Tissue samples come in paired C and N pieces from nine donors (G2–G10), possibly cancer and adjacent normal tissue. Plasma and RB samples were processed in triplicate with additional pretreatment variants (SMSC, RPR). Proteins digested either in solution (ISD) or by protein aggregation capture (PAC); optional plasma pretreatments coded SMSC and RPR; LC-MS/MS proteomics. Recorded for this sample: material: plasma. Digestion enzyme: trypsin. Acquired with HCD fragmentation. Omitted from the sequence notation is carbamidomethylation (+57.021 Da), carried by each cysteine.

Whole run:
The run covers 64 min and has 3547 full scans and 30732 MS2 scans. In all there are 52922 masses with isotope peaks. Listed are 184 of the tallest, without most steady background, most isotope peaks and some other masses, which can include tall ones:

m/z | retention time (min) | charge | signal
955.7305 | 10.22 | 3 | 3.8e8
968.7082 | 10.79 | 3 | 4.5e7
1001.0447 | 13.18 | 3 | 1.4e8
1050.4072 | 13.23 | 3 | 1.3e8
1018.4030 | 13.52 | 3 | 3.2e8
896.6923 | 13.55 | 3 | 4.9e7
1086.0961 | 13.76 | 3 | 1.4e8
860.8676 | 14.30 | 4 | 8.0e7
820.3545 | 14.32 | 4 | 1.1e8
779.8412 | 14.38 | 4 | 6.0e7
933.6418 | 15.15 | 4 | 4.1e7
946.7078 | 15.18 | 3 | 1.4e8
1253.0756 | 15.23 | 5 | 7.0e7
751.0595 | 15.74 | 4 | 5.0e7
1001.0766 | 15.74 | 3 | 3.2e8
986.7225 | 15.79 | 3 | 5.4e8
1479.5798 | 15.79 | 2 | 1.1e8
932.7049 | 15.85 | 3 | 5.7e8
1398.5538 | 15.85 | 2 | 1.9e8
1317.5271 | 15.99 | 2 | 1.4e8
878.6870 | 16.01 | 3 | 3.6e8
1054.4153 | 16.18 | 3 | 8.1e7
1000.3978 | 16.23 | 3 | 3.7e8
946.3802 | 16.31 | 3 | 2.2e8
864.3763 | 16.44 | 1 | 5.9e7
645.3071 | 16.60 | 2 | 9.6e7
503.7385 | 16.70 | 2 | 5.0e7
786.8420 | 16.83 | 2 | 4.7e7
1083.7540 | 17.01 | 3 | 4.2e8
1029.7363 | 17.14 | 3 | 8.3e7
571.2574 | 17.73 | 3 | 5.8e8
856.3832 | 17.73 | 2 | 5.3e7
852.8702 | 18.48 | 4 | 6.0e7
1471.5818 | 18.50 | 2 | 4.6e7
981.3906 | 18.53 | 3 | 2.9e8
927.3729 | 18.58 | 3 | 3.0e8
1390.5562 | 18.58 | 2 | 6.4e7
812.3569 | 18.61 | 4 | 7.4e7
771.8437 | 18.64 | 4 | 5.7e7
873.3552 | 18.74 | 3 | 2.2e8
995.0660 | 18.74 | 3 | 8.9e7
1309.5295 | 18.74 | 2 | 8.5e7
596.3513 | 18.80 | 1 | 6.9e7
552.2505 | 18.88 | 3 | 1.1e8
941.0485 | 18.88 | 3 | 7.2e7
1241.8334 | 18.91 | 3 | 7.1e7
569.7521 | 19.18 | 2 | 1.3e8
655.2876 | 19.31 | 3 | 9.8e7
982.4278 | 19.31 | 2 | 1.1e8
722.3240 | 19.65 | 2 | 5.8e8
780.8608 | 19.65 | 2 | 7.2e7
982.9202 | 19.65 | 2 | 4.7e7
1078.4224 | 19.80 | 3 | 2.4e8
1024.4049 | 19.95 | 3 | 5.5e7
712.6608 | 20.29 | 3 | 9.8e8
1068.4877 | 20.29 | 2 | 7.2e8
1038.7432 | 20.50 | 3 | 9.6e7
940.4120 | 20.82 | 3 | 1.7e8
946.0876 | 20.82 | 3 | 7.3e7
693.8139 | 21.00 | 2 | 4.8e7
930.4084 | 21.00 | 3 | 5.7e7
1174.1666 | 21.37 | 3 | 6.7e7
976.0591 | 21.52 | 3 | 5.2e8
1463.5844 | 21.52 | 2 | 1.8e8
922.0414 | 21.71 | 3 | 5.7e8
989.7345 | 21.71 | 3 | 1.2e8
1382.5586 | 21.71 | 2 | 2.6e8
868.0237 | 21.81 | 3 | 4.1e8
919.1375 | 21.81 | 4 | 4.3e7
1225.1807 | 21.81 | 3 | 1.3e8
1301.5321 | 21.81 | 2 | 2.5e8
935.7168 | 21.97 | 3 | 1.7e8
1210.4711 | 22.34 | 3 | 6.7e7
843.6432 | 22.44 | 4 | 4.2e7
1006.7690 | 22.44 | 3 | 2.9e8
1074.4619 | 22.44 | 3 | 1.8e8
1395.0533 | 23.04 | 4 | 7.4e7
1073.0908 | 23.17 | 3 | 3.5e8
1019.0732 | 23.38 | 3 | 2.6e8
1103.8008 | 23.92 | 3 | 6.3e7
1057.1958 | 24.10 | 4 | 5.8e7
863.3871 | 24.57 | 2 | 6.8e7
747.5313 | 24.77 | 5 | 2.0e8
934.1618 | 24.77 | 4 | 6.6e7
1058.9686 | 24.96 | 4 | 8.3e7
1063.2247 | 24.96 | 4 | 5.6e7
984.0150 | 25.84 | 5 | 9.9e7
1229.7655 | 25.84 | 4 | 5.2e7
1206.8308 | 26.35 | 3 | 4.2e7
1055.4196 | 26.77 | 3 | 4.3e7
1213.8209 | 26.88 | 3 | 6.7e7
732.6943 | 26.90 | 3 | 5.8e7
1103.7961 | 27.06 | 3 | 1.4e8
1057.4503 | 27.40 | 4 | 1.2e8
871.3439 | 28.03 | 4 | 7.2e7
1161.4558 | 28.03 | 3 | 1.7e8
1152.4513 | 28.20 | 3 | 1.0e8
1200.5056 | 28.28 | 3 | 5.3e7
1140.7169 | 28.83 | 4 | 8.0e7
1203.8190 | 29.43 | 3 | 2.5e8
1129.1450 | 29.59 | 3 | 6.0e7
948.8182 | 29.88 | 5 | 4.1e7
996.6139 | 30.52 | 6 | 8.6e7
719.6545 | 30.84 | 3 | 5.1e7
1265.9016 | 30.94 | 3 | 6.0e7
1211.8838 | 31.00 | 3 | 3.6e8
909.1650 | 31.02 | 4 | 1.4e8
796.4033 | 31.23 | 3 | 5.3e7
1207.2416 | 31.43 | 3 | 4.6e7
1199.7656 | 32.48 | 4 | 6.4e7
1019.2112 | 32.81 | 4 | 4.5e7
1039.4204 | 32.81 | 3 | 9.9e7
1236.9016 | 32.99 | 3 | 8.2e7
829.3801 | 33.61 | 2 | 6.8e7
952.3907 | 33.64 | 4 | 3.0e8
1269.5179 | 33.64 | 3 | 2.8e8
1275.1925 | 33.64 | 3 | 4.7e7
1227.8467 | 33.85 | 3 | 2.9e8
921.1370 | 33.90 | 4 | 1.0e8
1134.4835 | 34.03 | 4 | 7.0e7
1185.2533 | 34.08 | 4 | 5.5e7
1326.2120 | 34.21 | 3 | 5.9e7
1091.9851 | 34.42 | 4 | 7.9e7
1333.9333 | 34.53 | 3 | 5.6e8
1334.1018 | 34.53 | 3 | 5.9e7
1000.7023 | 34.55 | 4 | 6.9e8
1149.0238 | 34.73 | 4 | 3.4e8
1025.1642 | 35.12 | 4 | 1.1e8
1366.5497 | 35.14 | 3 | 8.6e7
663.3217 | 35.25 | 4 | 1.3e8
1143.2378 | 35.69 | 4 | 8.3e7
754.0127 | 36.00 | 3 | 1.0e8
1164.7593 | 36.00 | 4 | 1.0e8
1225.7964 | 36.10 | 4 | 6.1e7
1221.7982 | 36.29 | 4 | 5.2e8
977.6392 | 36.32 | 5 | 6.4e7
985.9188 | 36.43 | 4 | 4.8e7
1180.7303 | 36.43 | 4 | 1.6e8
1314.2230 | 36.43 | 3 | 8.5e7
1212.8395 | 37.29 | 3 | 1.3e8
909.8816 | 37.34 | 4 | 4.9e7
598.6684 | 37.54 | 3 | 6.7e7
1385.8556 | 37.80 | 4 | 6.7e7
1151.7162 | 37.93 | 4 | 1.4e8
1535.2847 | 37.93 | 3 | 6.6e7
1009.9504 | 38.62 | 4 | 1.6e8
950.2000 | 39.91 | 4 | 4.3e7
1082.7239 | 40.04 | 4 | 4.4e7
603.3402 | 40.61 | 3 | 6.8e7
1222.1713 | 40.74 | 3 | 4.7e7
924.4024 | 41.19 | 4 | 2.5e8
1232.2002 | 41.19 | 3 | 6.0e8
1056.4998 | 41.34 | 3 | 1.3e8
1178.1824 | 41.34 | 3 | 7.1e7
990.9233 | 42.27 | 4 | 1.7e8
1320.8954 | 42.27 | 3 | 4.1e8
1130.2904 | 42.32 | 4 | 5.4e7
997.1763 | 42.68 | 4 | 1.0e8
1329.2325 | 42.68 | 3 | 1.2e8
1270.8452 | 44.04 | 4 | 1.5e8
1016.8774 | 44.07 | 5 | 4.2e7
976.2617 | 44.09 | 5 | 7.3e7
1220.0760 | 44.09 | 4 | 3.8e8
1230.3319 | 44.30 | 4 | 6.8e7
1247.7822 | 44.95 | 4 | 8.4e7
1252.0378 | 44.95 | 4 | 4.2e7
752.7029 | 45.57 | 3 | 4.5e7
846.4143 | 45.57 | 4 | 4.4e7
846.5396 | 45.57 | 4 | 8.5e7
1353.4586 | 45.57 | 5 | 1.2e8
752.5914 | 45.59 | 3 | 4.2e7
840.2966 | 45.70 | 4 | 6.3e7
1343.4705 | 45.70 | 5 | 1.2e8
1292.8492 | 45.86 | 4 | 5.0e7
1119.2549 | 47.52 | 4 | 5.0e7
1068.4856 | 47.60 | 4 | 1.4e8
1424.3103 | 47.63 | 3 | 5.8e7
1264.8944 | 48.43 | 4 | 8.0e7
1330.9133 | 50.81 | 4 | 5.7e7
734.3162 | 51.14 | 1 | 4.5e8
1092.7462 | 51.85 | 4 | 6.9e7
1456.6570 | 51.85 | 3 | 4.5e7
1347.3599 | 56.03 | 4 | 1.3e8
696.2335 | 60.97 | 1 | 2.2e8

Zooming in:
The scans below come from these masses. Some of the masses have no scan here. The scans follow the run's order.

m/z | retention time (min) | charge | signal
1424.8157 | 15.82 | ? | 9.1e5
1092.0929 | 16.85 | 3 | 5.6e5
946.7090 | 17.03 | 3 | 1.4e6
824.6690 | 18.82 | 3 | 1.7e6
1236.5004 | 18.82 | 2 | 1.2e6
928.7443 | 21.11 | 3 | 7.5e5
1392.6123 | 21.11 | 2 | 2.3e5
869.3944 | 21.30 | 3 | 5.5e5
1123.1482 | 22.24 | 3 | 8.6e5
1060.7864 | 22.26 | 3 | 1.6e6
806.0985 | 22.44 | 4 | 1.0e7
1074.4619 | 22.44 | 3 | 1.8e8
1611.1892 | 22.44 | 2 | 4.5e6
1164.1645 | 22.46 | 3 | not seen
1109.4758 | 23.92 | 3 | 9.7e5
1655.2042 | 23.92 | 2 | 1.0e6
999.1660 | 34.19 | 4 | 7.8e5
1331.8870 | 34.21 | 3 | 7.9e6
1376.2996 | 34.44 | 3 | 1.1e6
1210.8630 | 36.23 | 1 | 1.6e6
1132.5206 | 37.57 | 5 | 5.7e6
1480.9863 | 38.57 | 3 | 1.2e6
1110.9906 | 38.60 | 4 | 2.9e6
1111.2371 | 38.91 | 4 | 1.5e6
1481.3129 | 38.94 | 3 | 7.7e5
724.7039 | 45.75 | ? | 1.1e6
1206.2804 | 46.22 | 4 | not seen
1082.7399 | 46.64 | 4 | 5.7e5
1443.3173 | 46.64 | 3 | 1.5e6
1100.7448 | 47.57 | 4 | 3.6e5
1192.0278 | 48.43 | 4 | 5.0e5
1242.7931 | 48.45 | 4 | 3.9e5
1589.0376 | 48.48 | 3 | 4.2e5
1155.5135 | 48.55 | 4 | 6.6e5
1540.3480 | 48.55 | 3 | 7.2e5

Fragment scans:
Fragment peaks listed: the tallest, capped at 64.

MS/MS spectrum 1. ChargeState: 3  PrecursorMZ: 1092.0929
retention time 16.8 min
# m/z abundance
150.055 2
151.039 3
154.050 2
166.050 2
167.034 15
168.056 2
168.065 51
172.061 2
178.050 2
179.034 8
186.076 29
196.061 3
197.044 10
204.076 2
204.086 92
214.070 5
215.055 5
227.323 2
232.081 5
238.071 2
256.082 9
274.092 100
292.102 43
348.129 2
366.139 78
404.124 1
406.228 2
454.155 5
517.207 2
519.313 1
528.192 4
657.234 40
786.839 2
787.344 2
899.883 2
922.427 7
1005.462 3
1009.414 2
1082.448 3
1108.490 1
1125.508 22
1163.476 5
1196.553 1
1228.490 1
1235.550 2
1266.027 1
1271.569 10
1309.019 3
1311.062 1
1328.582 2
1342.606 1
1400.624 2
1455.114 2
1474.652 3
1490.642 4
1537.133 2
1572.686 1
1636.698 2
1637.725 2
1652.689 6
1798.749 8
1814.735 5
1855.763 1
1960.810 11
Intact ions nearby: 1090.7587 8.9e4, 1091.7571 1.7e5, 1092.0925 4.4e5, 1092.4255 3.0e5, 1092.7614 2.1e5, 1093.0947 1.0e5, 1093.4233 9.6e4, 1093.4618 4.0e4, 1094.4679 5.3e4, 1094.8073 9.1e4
Possible sequences:
* CEN(+2350.83)LTTGK picked at isotope +1, probability 90%
Annotation: {"168.065": "HexNAc-2H2O oxonium", "186.076": "HexNAc-H2O oxonium", "204.086": "HexNAc oxonium", "274.092": "NeuAc-H2O oxonium", "292.102": "NeuAc oxonium", "366.139": "HexHexNAc oxonium", "404.124": "b3", "406.228": "y4", "517.207": "b4", "519.313": "y5", "528.192": "Hex2HexNAc oxonium", "657.234": "HexHexNAcNeuAc oxonium", "922.427": "Y0", "1125.508": "Y1", "1271.569": "Y1+Fuc", "1328.582": "Y2", "1474.652": "Y2+Fuc", "1490.642": "Y3", "1652.689": "Y4", "1814.735": "Y5"}

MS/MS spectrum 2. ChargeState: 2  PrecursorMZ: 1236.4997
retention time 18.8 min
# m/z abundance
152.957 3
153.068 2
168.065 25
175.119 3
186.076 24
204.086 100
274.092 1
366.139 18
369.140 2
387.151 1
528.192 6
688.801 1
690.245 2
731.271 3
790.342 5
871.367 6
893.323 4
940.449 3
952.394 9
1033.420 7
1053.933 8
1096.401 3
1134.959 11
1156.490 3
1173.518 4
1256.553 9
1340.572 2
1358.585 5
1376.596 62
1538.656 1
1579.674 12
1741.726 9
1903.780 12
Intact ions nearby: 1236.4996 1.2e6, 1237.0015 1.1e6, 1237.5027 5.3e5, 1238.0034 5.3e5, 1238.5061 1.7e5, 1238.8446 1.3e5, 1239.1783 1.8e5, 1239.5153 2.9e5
Possible sequences:
* EEQYN(+1298.48)STFR, probability 90%
Annotation: {"168.065": "HexNAc-2H2O oxonium", "175.119": "y1", "186.076": "HexNAc-H2O oxonium", "204.086": "HexNAc oxonium", "366.139": "HexHexNAc oxonium", "369.140": "b3-H2O", "387.151": "b3", "528.192": "Hex2HexNAc oxonium", "688.801": "Y1^2", "790.342": "Y2^2", "871.367": "Y3^2", "952.394": "Y4^2", "1033.420": "Y5^2", "1173.518": "Y0", "1376.596": "Y1", "1579.674": "Y2", "1741.726": "Y3", "1903.780": "Y4"}

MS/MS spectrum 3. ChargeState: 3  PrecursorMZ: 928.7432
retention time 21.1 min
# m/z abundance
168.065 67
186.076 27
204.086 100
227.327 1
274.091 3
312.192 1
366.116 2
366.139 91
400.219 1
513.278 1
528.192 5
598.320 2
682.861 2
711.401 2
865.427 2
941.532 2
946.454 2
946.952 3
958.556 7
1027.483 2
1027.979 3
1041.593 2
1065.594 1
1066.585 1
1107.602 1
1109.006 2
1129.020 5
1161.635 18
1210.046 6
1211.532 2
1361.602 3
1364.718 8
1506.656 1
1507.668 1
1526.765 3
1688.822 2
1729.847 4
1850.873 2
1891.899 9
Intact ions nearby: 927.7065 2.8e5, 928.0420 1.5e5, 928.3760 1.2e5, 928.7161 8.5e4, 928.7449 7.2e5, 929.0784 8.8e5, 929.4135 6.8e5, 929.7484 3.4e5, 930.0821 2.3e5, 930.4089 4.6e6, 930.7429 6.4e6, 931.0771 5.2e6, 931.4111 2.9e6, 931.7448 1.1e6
Possible sequences:
* TPLTAN(+1825.66)ITK, probability 90%
Annotation: {"168.065": "HexNAc-2H2O oxonium", "186.076": "HexNAc-H2O oxonium", "204.086": "HexNAc oxonium", "312.192": "b3", "366.139": "HexHexNAc oxonium", "400.219": "int. LTAN", "528.192": "Hex2HexNAc oxonium", "598.320": "b6", "682.861": "Y2^2", "711.401": "b7", "958.556": "Y0", "1161.635": "Y1", "1364.718": "Y2", "1526.765": "Y3", "1688.822": "Y4", "1850.873": "Y5"}

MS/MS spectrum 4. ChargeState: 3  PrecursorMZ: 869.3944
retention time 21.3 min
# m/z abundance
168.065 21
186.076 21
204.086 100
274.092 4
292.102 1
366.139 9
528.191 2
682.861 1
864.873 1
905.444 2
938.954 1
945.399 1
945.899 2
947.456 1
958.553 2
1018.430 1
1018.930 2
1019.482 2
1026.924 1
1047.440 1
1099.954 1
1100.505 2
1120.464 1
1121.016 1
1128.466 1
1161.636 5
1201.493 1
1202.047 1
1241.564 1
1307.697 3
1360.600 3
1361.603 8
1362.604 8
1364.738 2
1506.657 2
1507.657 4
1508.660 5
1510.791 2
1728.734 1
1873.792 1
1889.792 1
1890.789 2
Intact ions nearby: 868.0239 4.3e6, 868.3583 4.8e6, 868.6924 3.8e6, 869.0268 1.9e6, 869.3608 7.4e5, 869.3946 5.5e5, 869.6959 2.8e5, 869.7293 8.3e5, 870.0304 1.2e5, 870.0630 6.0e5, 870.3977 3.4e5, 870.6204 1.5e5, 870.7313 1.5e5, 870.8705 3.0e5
Possible sequences: none found

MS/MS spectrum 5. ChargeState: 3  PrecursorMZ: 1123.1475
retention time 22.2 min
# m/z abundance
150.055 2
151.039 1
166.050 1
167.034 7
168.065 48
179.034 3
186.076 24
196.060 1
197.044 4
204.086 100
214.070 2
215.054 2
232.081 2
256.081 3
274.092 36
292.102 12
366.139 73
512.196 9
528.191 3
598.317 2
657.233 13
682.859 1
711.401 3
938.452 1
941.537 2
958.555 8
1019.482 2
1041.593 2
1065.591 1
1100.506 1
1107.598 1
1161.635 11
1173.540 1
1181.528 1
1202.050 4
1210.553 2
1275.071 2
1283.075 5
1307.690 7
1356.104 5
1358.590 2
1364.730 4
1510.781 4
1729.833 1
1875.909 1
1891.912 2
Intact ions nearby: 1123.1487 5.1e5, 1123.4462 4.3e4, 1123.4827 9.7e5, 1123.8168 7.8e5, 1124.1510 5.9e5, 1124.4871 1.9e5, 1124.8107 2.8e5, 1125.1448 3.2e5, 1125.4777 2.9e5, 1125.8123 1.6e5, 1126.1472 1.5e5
Possible sequences:
* TPLTANITK with an N-glycan of about 2409 Da, composition not settled, probability 90%
Annotation: {"168.065": "HexNAc-2H2O oxonium", "186.076": "HexNAc-H2O oxonium", "204.086": "HexNAc oxonium", "274.092": "NeuAc-H2O oxonium", "292.102": "NeuAc oxonium", "366.139": "HexHexNAc oxonium", "512.196": "HexHexNAcFuc oxonium", "528.191": "Hex2HexNAc oxonium", "598.317": "b6", "657.233": "HexHexNAcNeuAc oxonium", "682.859": "Y2^2", "711.401": "b7", "958.555": "Y0", "1161.635": "Y1", "1307.690": "Y1+Fuc", "1364.730": "Y2", "1510.781": "Y2+Fuc"}

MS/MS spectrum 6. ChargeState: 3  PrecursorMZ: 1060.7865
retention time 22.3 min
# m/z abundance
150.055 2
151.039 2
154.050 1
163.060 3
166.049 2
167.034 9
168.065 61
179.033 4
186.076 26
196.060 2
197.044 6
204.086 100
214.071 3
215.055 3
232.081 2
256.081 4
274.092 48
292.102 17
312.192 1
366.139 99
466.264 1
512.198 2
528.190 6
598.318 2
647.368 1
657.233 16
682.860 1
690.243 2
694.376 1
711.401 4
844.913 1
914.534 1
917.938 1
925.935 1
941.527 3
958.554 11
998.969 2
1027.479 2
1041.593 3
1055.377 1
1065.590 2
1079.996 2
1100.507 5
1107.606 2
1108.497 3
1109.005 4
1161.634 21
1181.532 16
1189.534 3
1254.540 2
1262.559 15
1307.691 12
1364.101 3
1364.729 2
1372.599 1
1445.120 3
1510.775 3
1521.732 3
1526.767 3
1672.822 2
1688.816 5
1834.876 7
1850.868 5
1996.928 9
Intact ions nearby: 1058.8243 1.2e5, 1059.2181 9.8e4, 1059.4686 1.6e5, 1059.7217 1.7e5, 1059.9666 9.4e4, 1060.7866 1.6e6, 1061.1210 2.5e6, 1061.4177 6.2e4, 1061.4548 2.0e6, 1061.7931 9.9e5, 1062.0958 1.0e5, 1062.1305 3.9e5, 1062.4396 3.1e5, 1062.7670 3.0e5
Possible sequences:
* TPLTAN(+2221.79)ITK, probability 90%
Annotation: {"168.065": "HexNAc-2H2O oxonium", "186.076": "HexNAc-H2O oxonium", "204.086": "HexNAc oxonium", "274.092": "NeuAc-H2O oxonium", "292.102": "NeuAc oxonium", "312.192": "b3", "366.139": "HexHexNAc oxonium", "466.264": "b5-H2O", "512.198": "HexHexNAcFuc oxonium", "528.190": "Hex2HexNAc oxonium", "598.318": "b6", "647.368": "y6", "657.233": "HexHexNAcNeuAc oxonium", "682.860": "Y2^2", "694.376": "b7-NH3", "711.401": "b7", "844.913": "Y4^2", "925.935": "Y5^2", "958.554": "Y0", "1161.634": "Y1", "1307.691": "Y1+Fuc", "1364.729": "Y2", "1510.775": "Y2+Fuc", "1526.767": "Y3", "1688.816": "Y4", "1850.868": "Y5"}

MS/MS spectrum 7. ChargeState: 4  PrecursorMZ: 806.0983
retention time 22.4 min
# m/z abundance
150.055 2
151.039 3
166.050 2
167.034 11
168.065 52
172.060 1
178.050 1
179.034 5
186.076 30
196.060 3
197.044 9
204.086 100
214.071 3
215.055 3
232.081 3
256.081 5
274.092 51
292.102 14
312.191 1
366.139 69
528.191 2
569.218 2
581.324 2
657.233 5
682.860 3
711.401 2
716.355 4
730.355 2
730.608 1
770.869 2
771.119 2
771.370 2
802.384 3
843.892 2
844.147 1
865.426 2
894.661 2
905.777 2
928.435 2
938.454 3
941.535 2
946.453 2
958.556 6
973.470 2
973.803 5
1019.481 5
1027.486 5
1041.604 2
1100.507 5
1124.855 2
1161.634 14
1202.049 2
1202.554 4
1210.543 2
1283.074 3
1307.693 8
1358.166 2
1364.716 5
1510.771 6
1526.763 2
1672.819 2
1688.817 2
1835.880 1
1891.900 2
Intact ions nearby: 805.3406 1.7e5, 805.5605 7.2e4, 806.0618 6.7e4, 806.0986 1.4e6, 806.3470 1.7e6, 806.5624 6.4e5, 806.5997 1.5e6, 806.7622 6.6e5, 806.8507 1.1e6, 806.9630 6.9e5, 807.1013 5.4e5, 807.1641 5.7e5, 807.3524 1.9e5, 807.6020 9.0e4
Possible sequences:
* TPLTAN(+2262.81)ITK, probability 90%
Annotation: {"168.065": "HexNAc-2H2O oxonium", "186.076": "HexNAc-H2O oxonium", "204.086": "HexNAc oxonium", "274.092": "NeuAc-H2O oxonium", "292.102": "NeuAc oxonium", "312.191": "b3", "366.139": "HexHexNAc oxonium", "528.191": "Hex2HexNAc oxonium", "581.324": "Y1^2", "657.233": "HexHexNAcNeuAc oxonium", "682.860": "Y2^2", "711.401": "b7", "958.556": "Y0", "1161.634": "Y1", "1307.693": "Y1+Fuc", "1364.716": "Y2", "1510.771": "Y2+Fuc", "1526.763": "Y3", "1688.817": "Y4"}

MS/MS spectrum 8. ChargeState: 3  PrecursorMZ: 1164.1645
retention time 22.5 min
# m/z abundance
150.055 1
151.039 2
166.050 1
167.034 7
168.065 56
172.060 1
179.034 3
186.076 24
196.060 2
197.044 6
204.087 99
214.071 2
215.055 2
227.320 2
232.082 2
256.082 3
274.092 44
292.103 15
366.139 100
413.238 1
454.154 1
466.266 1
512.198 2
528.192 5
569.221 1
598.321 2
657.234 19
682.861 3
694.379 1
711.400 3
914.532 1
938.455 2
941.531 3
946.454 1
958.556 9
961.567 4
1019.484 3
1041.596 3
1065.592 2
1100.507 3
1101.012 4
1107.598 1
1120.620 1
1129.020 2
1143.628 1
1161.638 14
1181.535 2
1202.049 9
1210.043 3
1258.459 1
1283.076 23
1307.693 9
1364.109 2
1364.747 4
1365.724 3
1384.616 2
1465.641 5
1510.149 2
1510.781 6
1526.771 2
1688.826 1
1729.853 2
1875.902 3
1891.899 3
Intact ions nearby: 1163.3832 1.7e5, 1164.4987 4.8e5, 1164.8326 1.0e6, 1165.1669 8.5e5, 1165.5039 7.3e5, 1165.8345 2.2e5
Possible sequences:
* TPLTANITK, glycosylated (about 2530 Da of glycan, composition uncertain), taking the precursor as the M+2 isotope peak, probability 90%
Annotation: {"168.065": "HexNAc-2H2O oxonium", "186.076": "HexNAc-H2O oxonium", "204.087": "HexNAc oxonium", "274.092": "NeuAc-H2O oxonium", "292.103": "NeuAc oxonium", "366.139": "HexHexNAc oxonium", "413.238": "b4", "466.266": "b5-H2O", "512.198": "HexHexNAcFuc oxonium", "528.192": "Hex2HexNAc oxonium", "598.321": "b6", "657.234": "HexHexNAcNeuAc oxonium", "682.861": "Y2^2", "694.379": "b7-NH3", "711.400": "b7", "958.556": "Y0", "1161.638": "Y1", "1307.693": "Y1+Fuc", "1510.781": "Y2+Fuc", "1526.771": "Y3", "1688.826": "Y4"}

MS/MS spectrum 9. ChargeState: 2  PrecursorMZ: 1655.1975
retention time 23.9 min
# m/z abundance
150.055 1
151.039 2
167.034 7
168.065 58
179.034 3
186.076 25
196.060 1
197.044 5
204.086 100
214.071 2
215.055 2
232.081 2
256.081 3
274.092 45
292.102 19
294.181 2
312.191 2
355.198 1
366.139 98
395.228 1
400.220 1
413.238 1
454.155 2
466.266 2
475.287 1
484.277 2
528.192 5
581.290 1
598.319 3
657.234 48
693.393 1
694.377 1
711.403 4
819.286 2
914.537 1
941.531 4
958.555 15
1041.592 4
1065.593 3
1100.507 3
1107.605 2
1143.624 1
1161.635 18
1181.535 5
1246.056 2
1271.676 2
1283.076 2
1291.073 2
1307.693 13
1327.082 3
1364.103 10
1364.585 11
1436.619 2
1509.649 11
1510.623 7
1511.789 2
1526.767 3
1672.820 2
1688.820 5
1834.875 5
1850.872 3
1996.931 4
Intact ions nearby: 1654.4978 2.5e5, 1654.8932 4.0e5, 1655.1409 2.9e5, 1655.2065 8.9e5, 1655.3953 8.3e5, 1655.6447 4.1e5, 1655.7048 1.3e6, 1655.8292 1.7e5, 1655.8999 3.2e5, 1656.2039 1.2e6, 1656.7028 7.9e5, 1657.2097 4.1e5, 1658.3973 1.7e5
Possible sequences:
* TPLTAN(+2350.83)ITK, probability 90%
Annotation: {"168.065": "HexNAc-2H2O oxonium", "186.076": "HexNAc-H2O oxonium", "204.086": "HexNAc oxonium", "274.092": "NeuAc-H2O oxonium", "292.102": "NeuAc oxonium", "294.181": "b3-H2O", "312.191": "b3", "366.139": "HexHexNAc oxonium", "395.228": "b4-H2O", "400.220": "int. LTAN", "413.238": "b4", "466.266": "b5-H2O", "475.287": "y4", "484.277": "b5", "528.192": "Hex2HexNAc oxonium", "581.290": "b6-NH3", "598.319": "b6", "657.234": "HexHexNAcNeuAc oxonium", "693.393": "b7-H2O", "694.377": "b7-NH3", "711.403": "b7", "958.555": "Y0", "1161.635": "Y1", "1307.693": "Y1+Fuc", "1526.767": "Y3", "1688.820": "Y4", "1850.872": "Y5"}

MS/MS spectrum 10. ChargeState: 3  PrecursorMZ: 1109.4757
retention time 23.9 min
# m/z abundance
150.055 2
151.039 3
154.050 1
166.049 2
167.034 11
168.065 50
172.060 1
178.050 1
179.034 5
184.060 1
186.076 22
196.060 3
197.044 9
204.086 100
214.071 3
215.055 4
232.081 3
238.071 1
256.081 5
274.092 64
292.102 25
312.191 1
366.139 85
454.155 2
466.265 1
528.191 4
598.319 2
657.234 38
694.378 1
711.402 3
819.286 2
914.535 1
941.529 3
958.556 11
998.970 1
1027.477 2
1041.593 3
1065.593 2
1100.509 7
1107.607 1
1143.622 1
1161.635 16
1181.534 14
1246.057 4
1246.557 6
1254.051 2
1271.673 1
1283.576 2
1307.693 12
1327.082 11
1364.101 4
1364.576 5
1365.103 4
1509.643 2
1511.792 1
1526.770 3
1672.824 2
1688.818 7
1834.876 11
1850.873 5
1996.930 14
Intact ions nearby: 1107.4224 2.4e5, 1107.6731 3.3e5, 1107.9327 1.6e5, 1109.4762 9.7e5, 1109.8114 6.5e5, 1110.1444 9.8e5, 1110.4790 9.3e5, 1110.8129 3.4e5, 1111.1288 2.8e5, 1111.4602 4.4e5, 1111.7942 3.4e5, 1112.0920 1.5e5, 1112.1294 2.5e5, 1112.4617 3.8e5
Possible sequences:
* TPLTANITK carrying about 2368 Da of N-glycan of unsettled composition, probability 90%
Annotation: {"168.065": "HexNAc-2H2O oxonium", "186.076": "HexNAc-H2O oxonium", "204.086": "HexNAc oxonium", "274.092": "NeuAc-H2O oxonium", "292.102": "NeuAc oxonium", "312.191": "b3", "366.139": "HexHexNAc oxonium", "466.265": "b5-H2O", "528.191": "Hex2HexNAc oxonium", "598.319": "b6", "657.234": "HexHexNAcNeuAc oxonium", "694.378": "b7-NH3", "711.402": "b7", "958.556": "Y0", "1161.635": "Y1", "1307.693": "Y1+Fuc", "1526.770": "Y3", "1688.818": "Y4", "1850.873": "Y5"}

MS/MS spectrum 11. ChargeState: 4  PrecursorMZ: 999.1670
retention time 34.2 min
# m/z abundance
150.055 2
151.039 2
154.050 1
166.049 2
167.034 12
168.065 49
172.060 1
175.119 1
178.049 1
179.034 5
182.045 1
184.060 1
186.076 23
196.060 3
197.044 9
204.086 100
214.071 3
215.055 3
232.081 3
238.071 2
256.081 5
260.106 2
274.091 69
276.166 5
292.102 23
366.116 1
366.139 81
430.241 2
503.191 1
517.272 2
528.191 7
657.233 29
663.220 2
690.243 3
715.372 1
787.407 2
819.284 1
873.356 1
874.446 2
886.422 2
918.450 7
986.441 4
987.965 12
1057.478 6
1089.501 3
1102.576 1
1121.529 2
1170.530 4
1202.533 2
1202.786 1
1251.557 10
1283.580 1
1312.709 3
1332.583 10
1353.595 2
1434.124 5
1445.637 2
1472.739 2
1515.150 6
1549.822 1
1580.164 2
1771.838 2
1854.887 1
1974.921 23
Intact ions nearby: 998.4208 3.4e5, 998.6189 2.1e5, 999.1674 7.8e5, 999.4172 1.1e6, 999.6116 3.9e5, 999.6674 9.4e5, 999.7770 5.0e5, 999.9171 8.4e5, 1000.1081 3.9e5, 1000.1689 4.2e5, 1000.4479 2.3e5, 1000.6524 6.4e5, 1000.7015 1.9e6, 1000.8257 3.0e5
Possible sequences:
* VCQDCPLLAPLNDTR plus an N-glycan near 2222 Da; its composition is open, probability 90%
Annotation: {"168.065": "HexNAc-2H2O oxonium", "175.119": "y1", "186.076": "HexNAc-H2O oxonium", "204.086": "HexNAc oxonium", "260.106": "b2", "274.091": "NeuAc-H2O oxonium", "276.166": "y2", "292.102": "NeuAc oxonium", "366.139": "HexHexNAc oxonium", "503.191": "b4", "528.191": "Hex2HexNAc oxonium", "657.233": "HexHexNAcNeuAc oxonium", "663.220": "b5", "715.372": "y6", "873.356": "b7", "886.422": "Y0^2", "986.441": "b8", "987.965": "Y1^2", "1057.478": "b9", "1089.501": "Y2^2", "1170.530": "Y3^2", "1251.557": "Y4^2", "1332.583": "Y5^2", "1771.838": "Y0", "1974.921": "Y1"}

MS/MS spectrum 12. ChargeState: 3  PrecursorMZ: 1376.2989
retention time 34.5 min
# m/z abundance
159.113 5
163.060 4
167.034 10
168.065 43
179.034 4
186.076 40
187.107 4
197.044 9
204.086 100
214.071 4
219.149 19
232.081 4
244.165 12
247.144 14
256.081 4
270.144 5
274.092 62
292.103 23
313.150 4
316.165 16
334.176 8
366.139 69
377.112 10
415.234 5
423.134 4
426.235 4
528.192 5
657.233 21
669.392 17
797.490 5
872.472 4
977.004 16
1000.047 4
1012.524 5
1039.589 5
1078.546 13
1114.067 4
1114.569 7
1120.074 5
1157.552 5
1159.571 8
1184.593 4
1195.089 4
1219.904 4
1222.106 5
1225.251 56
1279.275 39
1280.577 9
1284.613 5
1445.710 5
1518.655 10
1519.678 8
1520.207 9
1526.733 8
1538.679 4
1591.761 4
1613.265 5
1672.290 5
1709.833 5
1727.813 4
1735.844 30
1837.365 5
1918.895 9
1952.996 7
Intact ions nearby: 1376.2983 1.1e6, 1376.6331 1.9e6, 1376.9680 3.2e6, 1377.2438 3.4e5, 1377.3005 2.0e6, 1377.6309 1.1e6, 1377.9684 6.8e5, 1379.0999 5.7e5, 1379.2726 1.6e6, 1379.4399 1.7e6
Possible sequences: not identified

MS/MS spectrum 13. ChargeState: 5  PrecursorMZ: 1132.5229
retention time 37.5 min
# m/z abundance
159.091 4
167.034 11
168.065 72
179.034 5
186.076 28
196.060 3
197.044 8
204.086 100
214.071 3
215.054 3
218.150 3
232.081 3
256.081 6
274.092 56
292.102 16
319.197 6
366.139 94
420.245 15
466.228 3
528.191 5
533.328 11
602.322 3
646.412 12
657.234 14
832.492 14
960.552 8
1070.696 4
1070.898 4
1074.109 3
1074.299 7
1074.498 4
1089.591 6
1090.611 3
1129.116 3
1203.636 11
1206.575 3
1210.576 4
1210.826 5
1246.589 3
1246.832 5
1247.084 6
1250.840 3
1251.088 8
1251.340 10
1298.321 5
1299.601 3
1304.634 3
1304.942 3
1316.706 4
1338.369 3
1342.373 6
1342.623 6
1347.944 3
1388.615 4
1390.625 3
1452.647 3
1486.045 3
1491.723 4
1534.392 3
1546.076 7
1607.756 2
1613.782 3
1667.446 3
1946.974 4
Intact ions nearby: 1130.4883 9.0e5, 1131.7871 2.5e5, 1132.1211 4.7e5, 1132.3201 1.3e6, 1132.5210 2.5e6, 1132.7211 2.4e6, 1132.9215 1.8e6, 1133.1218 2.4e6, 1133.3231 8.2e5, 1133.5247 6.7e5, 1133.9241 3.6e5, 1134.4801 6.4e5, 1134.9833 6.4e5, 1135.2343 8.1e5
Possible sequences: no peptide assigned

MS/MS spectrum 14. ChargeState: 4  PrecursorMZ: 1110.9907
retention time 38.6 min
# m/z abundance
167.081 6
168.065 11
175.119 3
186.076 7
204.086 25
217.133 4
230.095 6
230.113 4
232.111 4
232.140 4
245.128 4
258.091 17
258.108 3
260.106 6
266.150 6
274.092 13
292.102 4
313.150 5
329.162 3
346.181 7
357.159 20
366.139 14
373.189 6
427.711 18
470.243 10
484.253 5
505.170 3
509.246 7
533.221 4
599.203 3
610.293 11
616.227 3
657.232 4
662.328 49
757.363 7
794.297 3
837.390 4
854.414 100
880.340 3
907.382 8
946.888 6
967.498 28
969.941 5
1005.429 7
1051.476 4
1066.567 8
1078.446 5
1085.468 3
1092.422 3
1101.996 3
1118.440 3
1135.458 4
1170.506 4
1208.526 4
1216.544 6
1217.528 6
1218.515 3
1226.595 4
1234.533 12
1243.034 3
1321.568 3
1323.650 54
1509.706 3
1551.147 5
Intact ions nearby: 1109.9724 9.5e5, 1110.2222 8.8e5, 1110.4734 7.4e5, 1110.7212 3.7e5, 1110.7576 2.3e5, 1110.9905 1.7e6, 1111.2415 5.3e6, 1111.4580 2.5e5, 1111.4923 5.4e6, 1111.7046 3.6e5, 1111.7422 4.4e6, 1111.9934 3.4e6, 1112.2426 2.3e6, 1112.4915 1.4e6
Possible sequences:
* QMLCTCLGNGVSCQETAVTQTYGGNSNGEPCVLPFTYNGR, probability 98%
Annotation: {"175.119": "y1", "217.133": "int. PF-CO", "230.095": "int. PC-CO", "230.113": "int. TQ", "232.111": "a2", "232.140": "y2", "245.128": "int. PF", "258.091": "int. PC", "258.108": "int. QE", "260.106": "b2", "346.181": "y3", "357.159": "int. PCV", "373.189": "b3", "427.711": "y7^2", "470.243": "int. PCVL", "484.253": "y8^2", "505.170": "int. SCQE", "509.246": "y4", "533.221": "b4", "610.293": "y5", "662.328": "y11^2", "757.363": "y6", "794.297": "b6", "837.390": "y7-NH3", "854.414": "y7", "907.382": "b7", "967.498": "y8", "969.941": "y18^2", "1051.476": "y19^2", "1066.567": "y9", "1078.446": "b9", "1101.996": "y20^2", "1118.440": "b10-NH3", "1135.458": "b10", "1216.544": "y22^2", "1226.595": "y10", "1234.533": "b11", "1321.568": "b12", "1323.650": "y11", "1509.706": "y13"}

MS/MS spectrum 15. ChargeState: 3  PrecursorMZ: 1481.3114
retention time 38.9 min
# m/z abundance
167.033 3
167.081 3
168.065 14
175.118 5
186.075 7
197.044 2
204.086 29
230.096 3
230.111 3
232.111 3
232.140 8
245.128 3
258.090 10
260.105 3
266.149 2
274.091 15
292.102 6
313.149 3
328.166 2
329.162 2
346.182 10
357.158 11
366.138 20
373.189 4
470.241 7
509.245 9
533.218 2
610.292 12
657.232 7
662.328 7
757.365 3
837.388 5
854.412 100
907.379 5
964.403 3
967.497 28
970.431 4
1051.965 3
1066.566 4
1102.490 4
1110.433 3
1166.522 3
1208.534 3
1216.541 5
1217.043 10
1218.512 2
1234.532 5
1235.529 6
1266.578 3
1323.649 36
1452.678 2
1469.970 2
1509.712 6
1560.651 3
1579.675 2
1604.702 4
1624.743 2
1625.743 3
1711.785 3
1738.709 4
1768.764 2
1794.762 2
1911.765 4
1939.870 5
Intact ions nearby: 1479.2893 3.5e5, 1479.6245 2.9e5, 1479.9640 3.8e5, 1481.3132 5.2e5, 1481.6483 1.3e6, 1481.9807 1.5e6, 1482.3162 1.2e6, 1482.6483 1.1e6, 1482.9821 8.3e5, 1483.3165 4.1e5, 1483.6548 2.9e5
Compared with scan 14, this peptide measures about 0.98 Da heavier. Recurring here: that scan's y5, y6, y7, y8, y9, y11, y11^2 and y13. Moved by the same mass, divided by the ion's charge: that scan's y18^2 to 970.431, y19^2 to 1051.965, y20^2 to 1102.490, y22^2 to 1217.043.
Possible sequences:
* QMLCTCLGNGVSCQETAVTQTYGGNSN(+0.98)GEPCVLPFTYNGR, probability 98%
Annotation: {"175.118": "y1", "230.096": "int. PC-CO", "230.111": "int. TQ", "232.111": "a2", "232.140": "y2", "245.128": "int. PF", "258.090": "int. PC", "260.105": "b2", "346.182": "y3", "357.158": "int. PCV", "373.189": "b3", "470.241": "int. PCVL", "509.245": "y4", "533.218": "b4", "610.292": "y5", "662.328": "y11^2", "757.365": "y6", "837.388": "y7-NH3", "854.412": "y7", "907.379": "b7", "964.403": "b8", "967.497": "y8", "970.431": "y18^2", "1051.965": "y19^2", "1066.566": "y9", "1102.490": "y20^2", "1166.522": "y21^2", "1208.534": "y22-NH3^2", "1216.541": "b11-H2O", "1217.043": "y22^2", "1234.532": "b11", "1235.529": "b11 isotope", "1266.578": "y23^2", "1323.649": "y11", "1452.678": "y12", "1509.712": "y13", "1604.702": "y29^2", "1624.743": "y14", "1625.743": "y14 isotope", "1711.785": "y15", "1738.709": "b15", "1939.870": "y18"}

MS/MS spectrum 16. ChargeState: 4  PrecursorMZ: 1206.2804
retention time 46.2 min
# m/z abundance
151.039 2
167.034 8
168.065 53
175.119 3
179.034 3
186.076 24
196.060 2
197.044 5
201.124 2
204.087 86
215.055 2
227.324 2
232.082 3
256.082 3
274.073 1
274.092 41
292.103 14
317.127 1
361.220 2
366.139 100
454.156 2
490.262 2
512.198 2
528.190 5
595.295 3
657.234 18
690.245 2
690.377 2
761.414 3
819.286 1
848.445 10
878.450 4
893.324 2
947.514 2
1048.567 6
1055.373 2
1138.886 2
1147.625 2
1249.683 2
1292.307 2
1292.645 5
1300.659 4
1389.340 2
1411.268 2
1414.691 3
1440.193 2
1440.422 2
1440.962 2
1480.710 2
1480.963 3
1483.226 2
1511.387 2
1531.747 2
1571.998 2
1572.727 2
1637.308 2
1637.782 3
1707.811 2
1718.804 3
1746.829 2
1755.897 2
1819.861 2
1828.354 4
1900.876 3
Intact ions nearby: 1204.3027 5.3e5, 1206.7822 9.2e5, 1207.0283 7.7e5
Possible sequences:
* GCVLLSYLN(+2424.87)ETVTVSASLESVR, probability 90%
Annotation: {"168.065": "HexNAc-2H2O oxonium", "175.119": "y1", "186.076": "HexNAc-H2O oxonium", "201.124": "int. LS", "204.087": "HexNAc oxonium", "274.092": "NeuAc-H2O oxonium", "292.103": "NeuAc oxonium", "317.127": "b3", "361.220": "y3", "366.139": "HexHexNAc oxonium", "490.262": "y4", "512.198": "HexHexNAcFuc oxonium", "528.190": "Hex2HexNAc oxonium", "657.234": "HexHexNAcNeuAc oxonium", "690.377": "y6", "761.414": "y7", "848.445": "y8", "947.514": "y9", "1048.567": "y10", "1147.625": "y11", "1300.659": "Y1^2", "1483.226": "Y3^2"}

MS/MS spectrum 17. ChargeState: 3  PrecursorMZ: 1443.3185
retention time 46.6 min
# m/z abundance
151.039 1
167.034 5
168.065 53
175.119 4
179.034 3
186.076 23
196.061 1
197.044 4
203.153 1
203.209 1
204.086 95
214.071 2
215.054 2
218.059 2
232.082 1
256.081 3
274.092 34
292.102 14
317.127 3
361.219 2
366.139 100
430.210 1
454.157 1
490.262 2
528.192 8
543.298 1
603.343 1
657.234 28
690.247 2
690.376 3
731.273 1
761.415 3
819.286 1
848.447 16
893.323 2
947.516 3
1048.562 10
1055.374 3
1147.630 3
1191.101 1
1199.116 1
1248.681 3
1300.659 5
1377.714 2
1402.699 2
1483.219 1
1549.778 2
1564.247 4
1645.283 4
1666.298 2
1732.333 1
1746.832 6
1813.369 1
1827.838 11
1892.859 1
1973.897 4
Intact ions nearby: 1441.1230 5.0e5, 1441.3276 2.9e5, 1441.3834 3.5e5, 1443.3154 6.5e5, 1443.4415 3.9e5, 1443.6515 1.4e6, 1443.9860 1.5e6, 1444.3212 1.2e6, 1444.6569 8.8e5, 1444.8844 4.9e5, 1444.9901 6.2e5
Possible sequences:
* GCVLLSYLNETVTVSASLESVR, glycosylated (about 1931 Da of glycan, composition uncertain), probability 90%
Annotation: {"168.065": "HexNAc-2H2O oxonium", "175.119": "y1", "186.076": "HexNAc-H2O oxonium", "204.086": "HexNAc oxonium", "218.059": "b2", "317.127": "b3", "361.219": "y3", "366.139": "HexHexNAc oxonium", "430.210": "b4", "490.262": "y4", "528.192": "Hex2HexNAc oxonium", "543.298": "b5", "603.343": "y5", "690.376": "y6", "761.415": "y7", "848.447": "y8", "947.516": "y9", "1048.562": "y10", "1147.630": "y11", "1199.116": "Y0^2", "1248.681": "y12", "1300.659": "Y1^2", "1377.714": "y13", "1483.219": "Y3^2", "1549.778": "b14", "1564.247": "Y4^2", "1645.283": "Y5^2"}

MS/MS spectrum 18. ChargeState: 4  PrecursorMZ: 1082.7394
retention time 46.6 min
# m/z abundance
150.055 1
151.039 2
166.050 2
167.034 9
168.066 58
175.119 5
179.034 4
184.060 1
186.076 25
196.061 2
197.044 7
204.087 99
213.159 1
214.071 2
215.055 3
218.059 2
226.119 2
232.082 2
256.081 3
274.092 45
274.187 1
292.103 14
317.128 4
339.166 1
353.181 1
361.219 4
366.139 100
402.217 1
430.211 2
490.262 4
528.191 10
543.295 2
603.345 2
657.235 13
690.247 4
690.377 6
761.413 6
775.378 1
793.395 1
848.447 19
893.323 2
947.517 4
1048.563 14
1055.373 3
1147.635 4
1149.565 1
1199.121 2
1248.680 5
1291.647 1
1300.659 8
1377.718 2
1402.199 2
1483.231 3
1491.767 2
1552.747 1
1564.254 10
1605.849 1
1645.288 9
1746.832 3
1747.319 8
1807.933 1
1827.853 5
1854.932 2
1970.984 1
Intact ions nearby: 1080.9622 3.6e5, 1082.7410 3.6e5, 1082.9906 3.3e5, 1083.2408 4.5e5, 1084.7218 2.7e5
Possible sequences:
* GCVLLSYLNETVTVSASLESVR with an N-glycan of about 1931 Da, composition not settled, probability 90%
Annotation: {"168.066": "HexNAc-2H2O oxonium", "175.119": "y1", "186.076": "HexNAc-H2O oxonium", "204.087": "HexNAc oxonium", "213.159": "int. VL", "218.059": "b2", "274.187": "y2", "317.128": "b3", "361.219": "y3", "366.139": "HexHexNAc oxonium", "402.217": "a4", "430.211": "b4", "490.262": "y4", "528.191": "Hex2HexNAc oxonium", "543.295": "b5", "603.345": "y5", "690.377": "y6", "761.413": "y7", "775.378": "b7-H2O", "793.395": "b7", "848.447": "y8", "947.517": "y9", "1048.563": "y10", "1147.635": "y11", "1149.565": "b10", "1199.121": "Y0^2", "1248.680": "y12", "1300.659": "Y1^2", "1377.718": "y13", "1402.199": "Y2^2", "1483.231": "Y3^2", "1491.767": "y14", "1564.254": "Y4^2", "1645.288": "Y5^2", "1854.932": "y17"}

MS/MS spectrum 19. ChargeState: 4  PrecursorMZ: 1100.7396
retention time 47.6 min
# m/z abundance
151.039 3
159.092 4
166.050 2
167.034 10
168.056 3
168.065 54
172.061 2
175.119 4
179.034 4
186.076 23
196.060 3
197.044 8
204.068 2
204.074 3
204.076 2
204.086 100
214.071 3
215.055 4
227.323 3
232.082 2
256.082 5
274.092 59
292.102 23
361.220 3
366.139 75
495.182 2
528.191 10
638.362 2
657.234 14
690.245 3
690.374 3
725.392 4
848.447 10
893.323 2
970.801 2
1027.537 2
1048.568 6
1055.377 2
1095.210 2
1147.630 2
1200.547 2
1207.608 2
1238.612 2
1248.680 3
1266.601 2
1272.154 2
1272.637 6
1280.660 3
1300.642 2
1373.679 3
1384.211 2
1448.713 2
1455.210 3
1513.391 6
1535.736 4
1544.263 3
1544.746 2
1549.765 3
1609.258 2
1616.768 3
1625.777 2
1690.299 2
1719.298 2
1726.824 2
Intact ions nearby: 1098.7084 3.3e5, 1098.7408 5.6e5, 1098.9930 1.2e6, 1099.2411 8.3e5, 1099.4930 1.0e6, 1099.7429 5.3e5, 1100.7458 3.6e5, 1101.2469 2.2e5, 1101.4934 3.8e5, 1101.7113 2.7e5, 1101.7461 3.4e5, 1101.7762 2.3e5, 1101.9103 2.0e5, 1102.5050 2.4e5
Possible sequences: none found

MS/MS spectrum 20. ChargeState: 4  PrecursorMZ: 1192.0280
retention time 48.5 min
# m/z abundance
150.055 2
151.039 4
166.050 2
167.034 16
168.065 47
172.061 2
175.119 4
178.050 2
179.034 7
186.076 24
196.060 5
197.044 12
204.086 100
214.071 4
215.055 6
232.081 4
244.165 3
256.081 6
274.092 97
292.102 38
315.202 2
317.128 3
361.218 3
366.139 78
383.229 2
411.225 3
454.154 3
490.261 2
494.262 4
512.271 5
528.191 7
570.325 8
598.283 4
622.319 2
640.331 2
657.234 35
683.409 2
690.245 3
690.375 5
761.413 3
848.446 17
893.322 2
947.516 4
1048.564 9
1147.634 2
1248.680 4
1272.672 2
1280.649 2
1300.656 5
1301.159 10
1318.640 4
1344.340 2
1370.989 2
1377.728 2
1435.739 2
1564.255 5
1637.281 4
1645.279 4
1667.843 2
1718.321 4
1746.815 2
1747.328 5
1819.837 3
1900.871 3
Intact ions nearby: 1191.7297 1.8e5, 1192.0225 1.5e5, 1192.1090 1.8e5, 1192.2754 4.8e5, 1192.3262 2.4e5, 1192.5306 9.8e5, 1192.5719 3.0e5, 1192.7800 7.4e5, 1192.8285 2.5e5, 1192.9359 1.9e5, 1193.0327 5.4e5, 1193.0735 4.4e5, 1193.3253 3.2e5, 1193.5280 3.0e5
Possible sequences:
* GCVLLSYLNETVTVSASLESVR, glycosylated (about 2368 Da of glycan, composition uncertain), probability 90%
Annotation: {"168.065": "HexNAc-2H2O oxonium", "175.119": "y1", "186.076": "HexNAc-H2O oxonium", "204.086": "HexNAc oxonium", "274.092": "NeuAc-H2O oxonium", "292.102": "NeuAc oxonium", "317.128": "b3", "361.218": "y3", "366.139": "HexHexNAc oxonium", "490.261": "y4", "528.191": "Hex2HexNAc oxonium", "657.234": "HexHexNAcNeuAc oxonium", "690.375": "y6", "761.413": "y7", "848.446": "y8", "947.516": "y9", "1048.564": "y10", "1147.634": "y11", "1248.680": "y12", "1300.656": "Y1^2", "1301.159": "Y1^2 isotope", "1377.728": "y13", "1564.255": "Y4^2", "1645.279": "Y5^2"}

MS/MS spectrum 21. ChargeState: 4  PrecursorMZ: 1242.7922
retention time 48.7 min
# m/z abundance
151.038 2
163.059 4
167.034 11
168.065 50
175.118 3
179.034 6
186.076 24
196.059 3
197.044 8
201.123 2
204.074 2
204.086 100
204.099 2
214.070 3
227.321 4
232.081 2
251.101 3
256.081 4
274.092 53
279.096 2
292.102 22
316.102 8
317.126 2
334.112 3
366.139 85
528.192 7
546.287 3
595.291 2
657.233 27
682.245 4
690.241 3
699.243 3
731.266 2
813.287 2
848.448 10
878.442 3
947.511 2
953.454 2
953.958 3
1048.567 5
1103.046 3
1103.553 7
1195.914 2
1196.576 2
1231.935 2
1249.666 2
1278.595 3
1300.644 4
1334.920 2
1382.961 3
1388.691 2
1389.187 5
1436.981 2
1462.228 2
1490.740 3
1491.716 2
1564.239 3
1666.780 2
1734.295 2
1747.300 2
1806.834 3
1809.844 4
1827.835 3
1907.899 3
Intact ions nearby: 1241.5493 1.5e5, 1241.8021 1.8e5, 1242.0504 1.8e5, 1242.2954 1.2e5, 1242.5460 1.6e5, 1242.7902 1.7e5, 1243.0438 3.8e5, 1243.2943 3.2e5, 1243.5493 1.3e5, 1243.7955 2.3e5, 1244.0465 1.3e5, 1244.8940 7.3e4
Possible sequences:
* GCVLLSYLNETVTVSASLESVR, glycosylated (about 2571 Da of glycan, composition uncertain), probability 90%
Annotation: {"168.065": "HexNAc-2H2O oxonium", "175.118": "y1", "186.076": "HexNAc-H2O oxonium", "201.123": "int. LS", "204.086": "HexNAc oxonium", "251.101": "int. SY", "274.092": "NeuAc-H2O oxonium", "292.102": "NeuAc oxonium", "317.126": "b3", "366.139": "HexHexNAc oxonium", "528.192": "Hex2HexNAc oxonium", "657.233": "HexHexNAcNeuAc oxonium", "848.448": "y8", "947.511": "y9", "1048.567": "y10", "1300.644": "Y1^2", "1564.239": "Y4^2"}

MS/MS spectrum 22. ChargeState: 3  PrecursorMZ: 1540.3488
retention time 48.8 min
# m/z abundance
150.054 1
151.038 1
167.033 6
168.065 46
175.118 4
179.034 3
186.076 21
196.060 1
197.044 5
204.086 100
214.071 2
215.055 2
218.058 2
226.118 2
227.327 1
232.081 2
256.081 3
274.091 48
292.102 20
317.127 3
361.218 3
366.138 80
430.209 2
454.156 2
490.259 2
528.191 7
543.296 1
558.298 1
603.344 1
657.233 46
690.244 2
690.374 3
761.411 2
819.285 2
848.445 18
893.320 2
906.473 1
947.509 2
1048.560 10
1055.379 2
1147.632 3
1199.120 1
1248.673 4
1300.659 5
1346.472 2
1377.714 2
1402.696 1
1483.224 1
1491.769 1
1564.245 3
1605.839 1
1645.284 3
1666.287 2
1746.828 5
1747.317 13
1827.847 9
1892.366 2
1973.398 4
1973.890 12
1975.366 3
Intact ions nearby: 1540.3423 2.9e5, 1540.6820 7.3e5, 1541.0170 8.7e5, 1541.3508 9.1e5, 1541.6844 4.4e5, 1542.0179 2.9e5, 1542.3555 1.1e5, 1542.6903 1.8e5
Possible sequences:
* GCVLLSYLNETVTVSASLESVR plus an N-glycan near 2222 Da; its composition is open, probability 90%
Annotation: {"168.065": "HexNAc-2H2O oxonium", "175.118": "y1", "186.076": "HexNAc-H2O oxonium", "204.086": "HexNAc oxonium", "218.058": "b2", "274.091": "NeuAc-H2O oxonium", "292.102": "NeuAc oxonium", "317.127": "b3", "361.218": "y3", "366.138": "HexHexNAc oxonium", "430.209": "b4", "490.259": "y4", "528.191": "Hex2HexNAc oxonium", "543.296": "b5", "603.344": "y5", "657.233": "HexHexNAcNeuAc oxonium", "690.374": "y6", "761.411": "y7", "848.445": "y8", "906.473": "b8", "947.509": "y9", "1048.560": "y10", "1147.632": "y11", "1199.120": "Y0^2", "1248.673": "y12", "1300.659": "Y1^2", "1377.714": "y13", "1483.224": "Y3^2", "1491.769": "y14", "1564.245": "Y4^2", "1645.284": "Y5^2"}

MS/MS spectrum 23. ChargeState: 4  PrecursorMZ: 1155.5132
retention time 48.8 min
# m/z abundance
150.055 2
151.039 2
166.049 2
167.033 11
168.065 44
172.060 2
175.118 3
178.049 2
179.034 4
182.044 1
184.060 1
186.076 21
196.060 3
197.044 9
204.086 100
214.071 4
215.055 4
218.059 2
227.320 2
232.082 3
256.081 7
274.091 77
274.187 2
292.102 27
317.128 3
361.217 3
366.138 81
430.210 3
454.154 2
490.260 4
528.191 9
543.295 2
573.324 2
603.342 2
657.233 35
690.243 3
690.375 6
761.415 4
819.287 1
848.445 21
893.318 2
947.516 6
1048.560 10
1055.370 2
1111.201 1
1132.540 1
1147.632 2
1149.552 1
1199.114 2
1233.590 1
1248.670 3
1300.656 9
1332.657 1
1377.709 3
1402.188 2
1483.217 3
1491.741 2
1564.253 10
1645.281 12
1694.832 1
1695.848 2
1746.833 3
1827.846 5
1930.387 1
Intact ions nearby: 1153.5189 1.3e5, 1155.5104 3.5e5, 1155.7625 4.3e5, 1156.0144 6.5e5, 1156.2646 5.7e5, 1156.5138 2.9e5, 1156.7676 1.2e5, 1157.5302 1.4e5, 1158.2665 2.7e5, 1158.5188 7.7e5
Possible sequences:
* GCVLLSYLNETVTVSASLESVR carrying about 2222 Da of N-glycan of unsettled composition, probability 90%
Annotation: {"168.065": "HexNAc-2H2O oxonium", "175.118": "y1", "186.076": "HexNAc-H2O oxonium", "204.086": "HexNAc oxonium", "218.059": "b2", "274.091": "NeuAc-H2O oxonium", "274.187": "y2", "292.102": "NeuAc oxonium", "317.128": "b3", "361.217": "y3", "366.138": "HexHexNAc oxonium", "430.210": "b4", "490.260": "y4", "528.191": "Hex2HexNAc oxonium", "543.295": "b5", "603.342": "y5", "657.233": "HexHexNAcNeuAc oxonium", "690.375": "y6", "761.415": "y7", "848.445": "y8", "947.516": "y9", "1048.560": "y10", "1132.540": "b10-NH3", "1147.632": "y11", "1149.552": "b10", "1199.114": "Y0^2", "1233.590": "b11-NH3", "1248.670": "y12", "1300.656": "Y1^2", "1332.657": "b12-NH3", "1377.709": "y13", "1402.188": "Y2^2", "1483.217": "Y3^2", "1491.741": "y14", "1564.253": "Y4^2", "1645.281": "Y5^2"}

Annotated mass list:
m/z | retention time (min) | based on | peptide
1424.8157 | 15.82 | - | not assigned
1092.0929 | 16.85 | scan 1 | CEN(+2350.83)LTTGK picked at isotope +1
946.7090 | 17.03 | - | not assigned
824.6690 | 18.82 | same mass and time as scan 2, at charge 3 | EEQYN(+1298.48)STFR
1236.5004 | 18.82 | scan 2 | EEQYN(+1298.48)STFR
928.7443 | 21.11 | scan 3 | TPLTAN(+1825.66)ITK
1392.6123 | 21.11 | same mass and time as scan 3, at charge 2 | TPLTAN(+1825.66)ITK
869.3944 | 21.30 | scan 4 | not assigned
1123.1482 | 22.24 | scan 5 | TPLTANITK plus an N-glycan near 2409 Da; its composition is open
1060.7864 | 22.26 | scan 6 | TPLTAN(+2221.79)ITK
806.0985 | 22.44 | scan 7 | TPLTAN(+2262.81)ITK
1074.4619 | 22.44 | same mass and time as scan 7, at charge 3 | TPLTAN(+2262.81)ITK
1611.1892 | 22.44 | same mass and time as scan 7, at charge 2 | TPLTAN(+2262.81)ITK
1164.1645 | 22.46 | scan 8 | TPLTANITK, glycosylated (about 2530 Da of glycan, composition uncertain), taking the precursor as the M+2 isotope peak
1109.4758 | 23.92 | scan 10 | TPLTANITK with an N-glycan of about 2368 Da, composition not settled
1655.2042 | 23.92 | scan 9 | TPLTAN(+2350.83)ITK
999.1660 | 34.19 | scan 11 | VCQDCPLLAPLNDTR, glycosylated (about 2222 Da of glycan, composition uncertain)
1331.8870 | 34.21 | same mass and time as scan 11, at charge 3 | VCQDCPLLAPLNDTR with an N-glycan of about 2222 Da, composition not settled
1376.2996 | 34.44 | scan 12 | not assigned
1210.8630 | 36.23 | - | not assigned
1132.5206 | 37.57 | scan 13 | not assigned
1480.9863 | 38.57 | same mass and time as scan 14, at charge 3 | QMLCTCLGNGVSCQETAVTQTYGGNSNGEPCVLPFTYNGR
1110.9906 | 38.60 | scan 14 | QMLCTCLGNGVSCQETAVTQTYGGNSNGEPCVLPFTYNGR
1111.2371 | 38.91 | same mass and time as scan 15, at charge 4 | QMLCTCLGNGVSCQETAVTQTYGGNSN(+0.98)GEPCVLPFTYNGR
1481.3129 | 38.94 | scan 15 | QMLCTCLGNGVSCQETAVTQTYGGNSN(+0.98)GEPCVLPFTYNGR
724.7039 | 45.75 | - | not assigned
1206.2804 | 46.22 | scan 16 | GCVLLSYLN(+2424.87)ETVTVSASLESVR
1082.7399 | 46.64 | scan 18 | GCVLLSYLNETVTVSASLESVR plus an N-glycan near 1931 Da; its composition is open
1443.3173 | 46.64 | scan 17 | GCVLLSYLNETVTVSASLESVR with an N-glycan of about 1931 Da, composition not settled
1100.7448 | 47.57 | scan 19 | not assigned
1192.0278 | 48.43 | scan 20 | GCVLLSYLNETVTVSASLESVR with an N-glycan of about 2368 Da, composition not settled
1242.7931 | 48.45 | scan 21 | GCVLLSYLNETVTVSASLESVR carrying about 2571 Da of N-glycan of unsettled composition
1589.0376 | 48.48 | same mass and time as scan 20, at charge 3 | GCVLLSYLNETVTVSASLESVR with an N-glycan of about 2368 Da, composition not settled
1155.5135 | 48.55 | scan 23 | GCVLLSYLNETVTVSASLESVR, glycosylated (about 2222 Da of glycan, composition uncertain)
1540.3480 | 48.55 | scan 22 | GCVLLSYLNETVTVSASLESVR carrying about 2222 Da of N-glycan of unsettled composition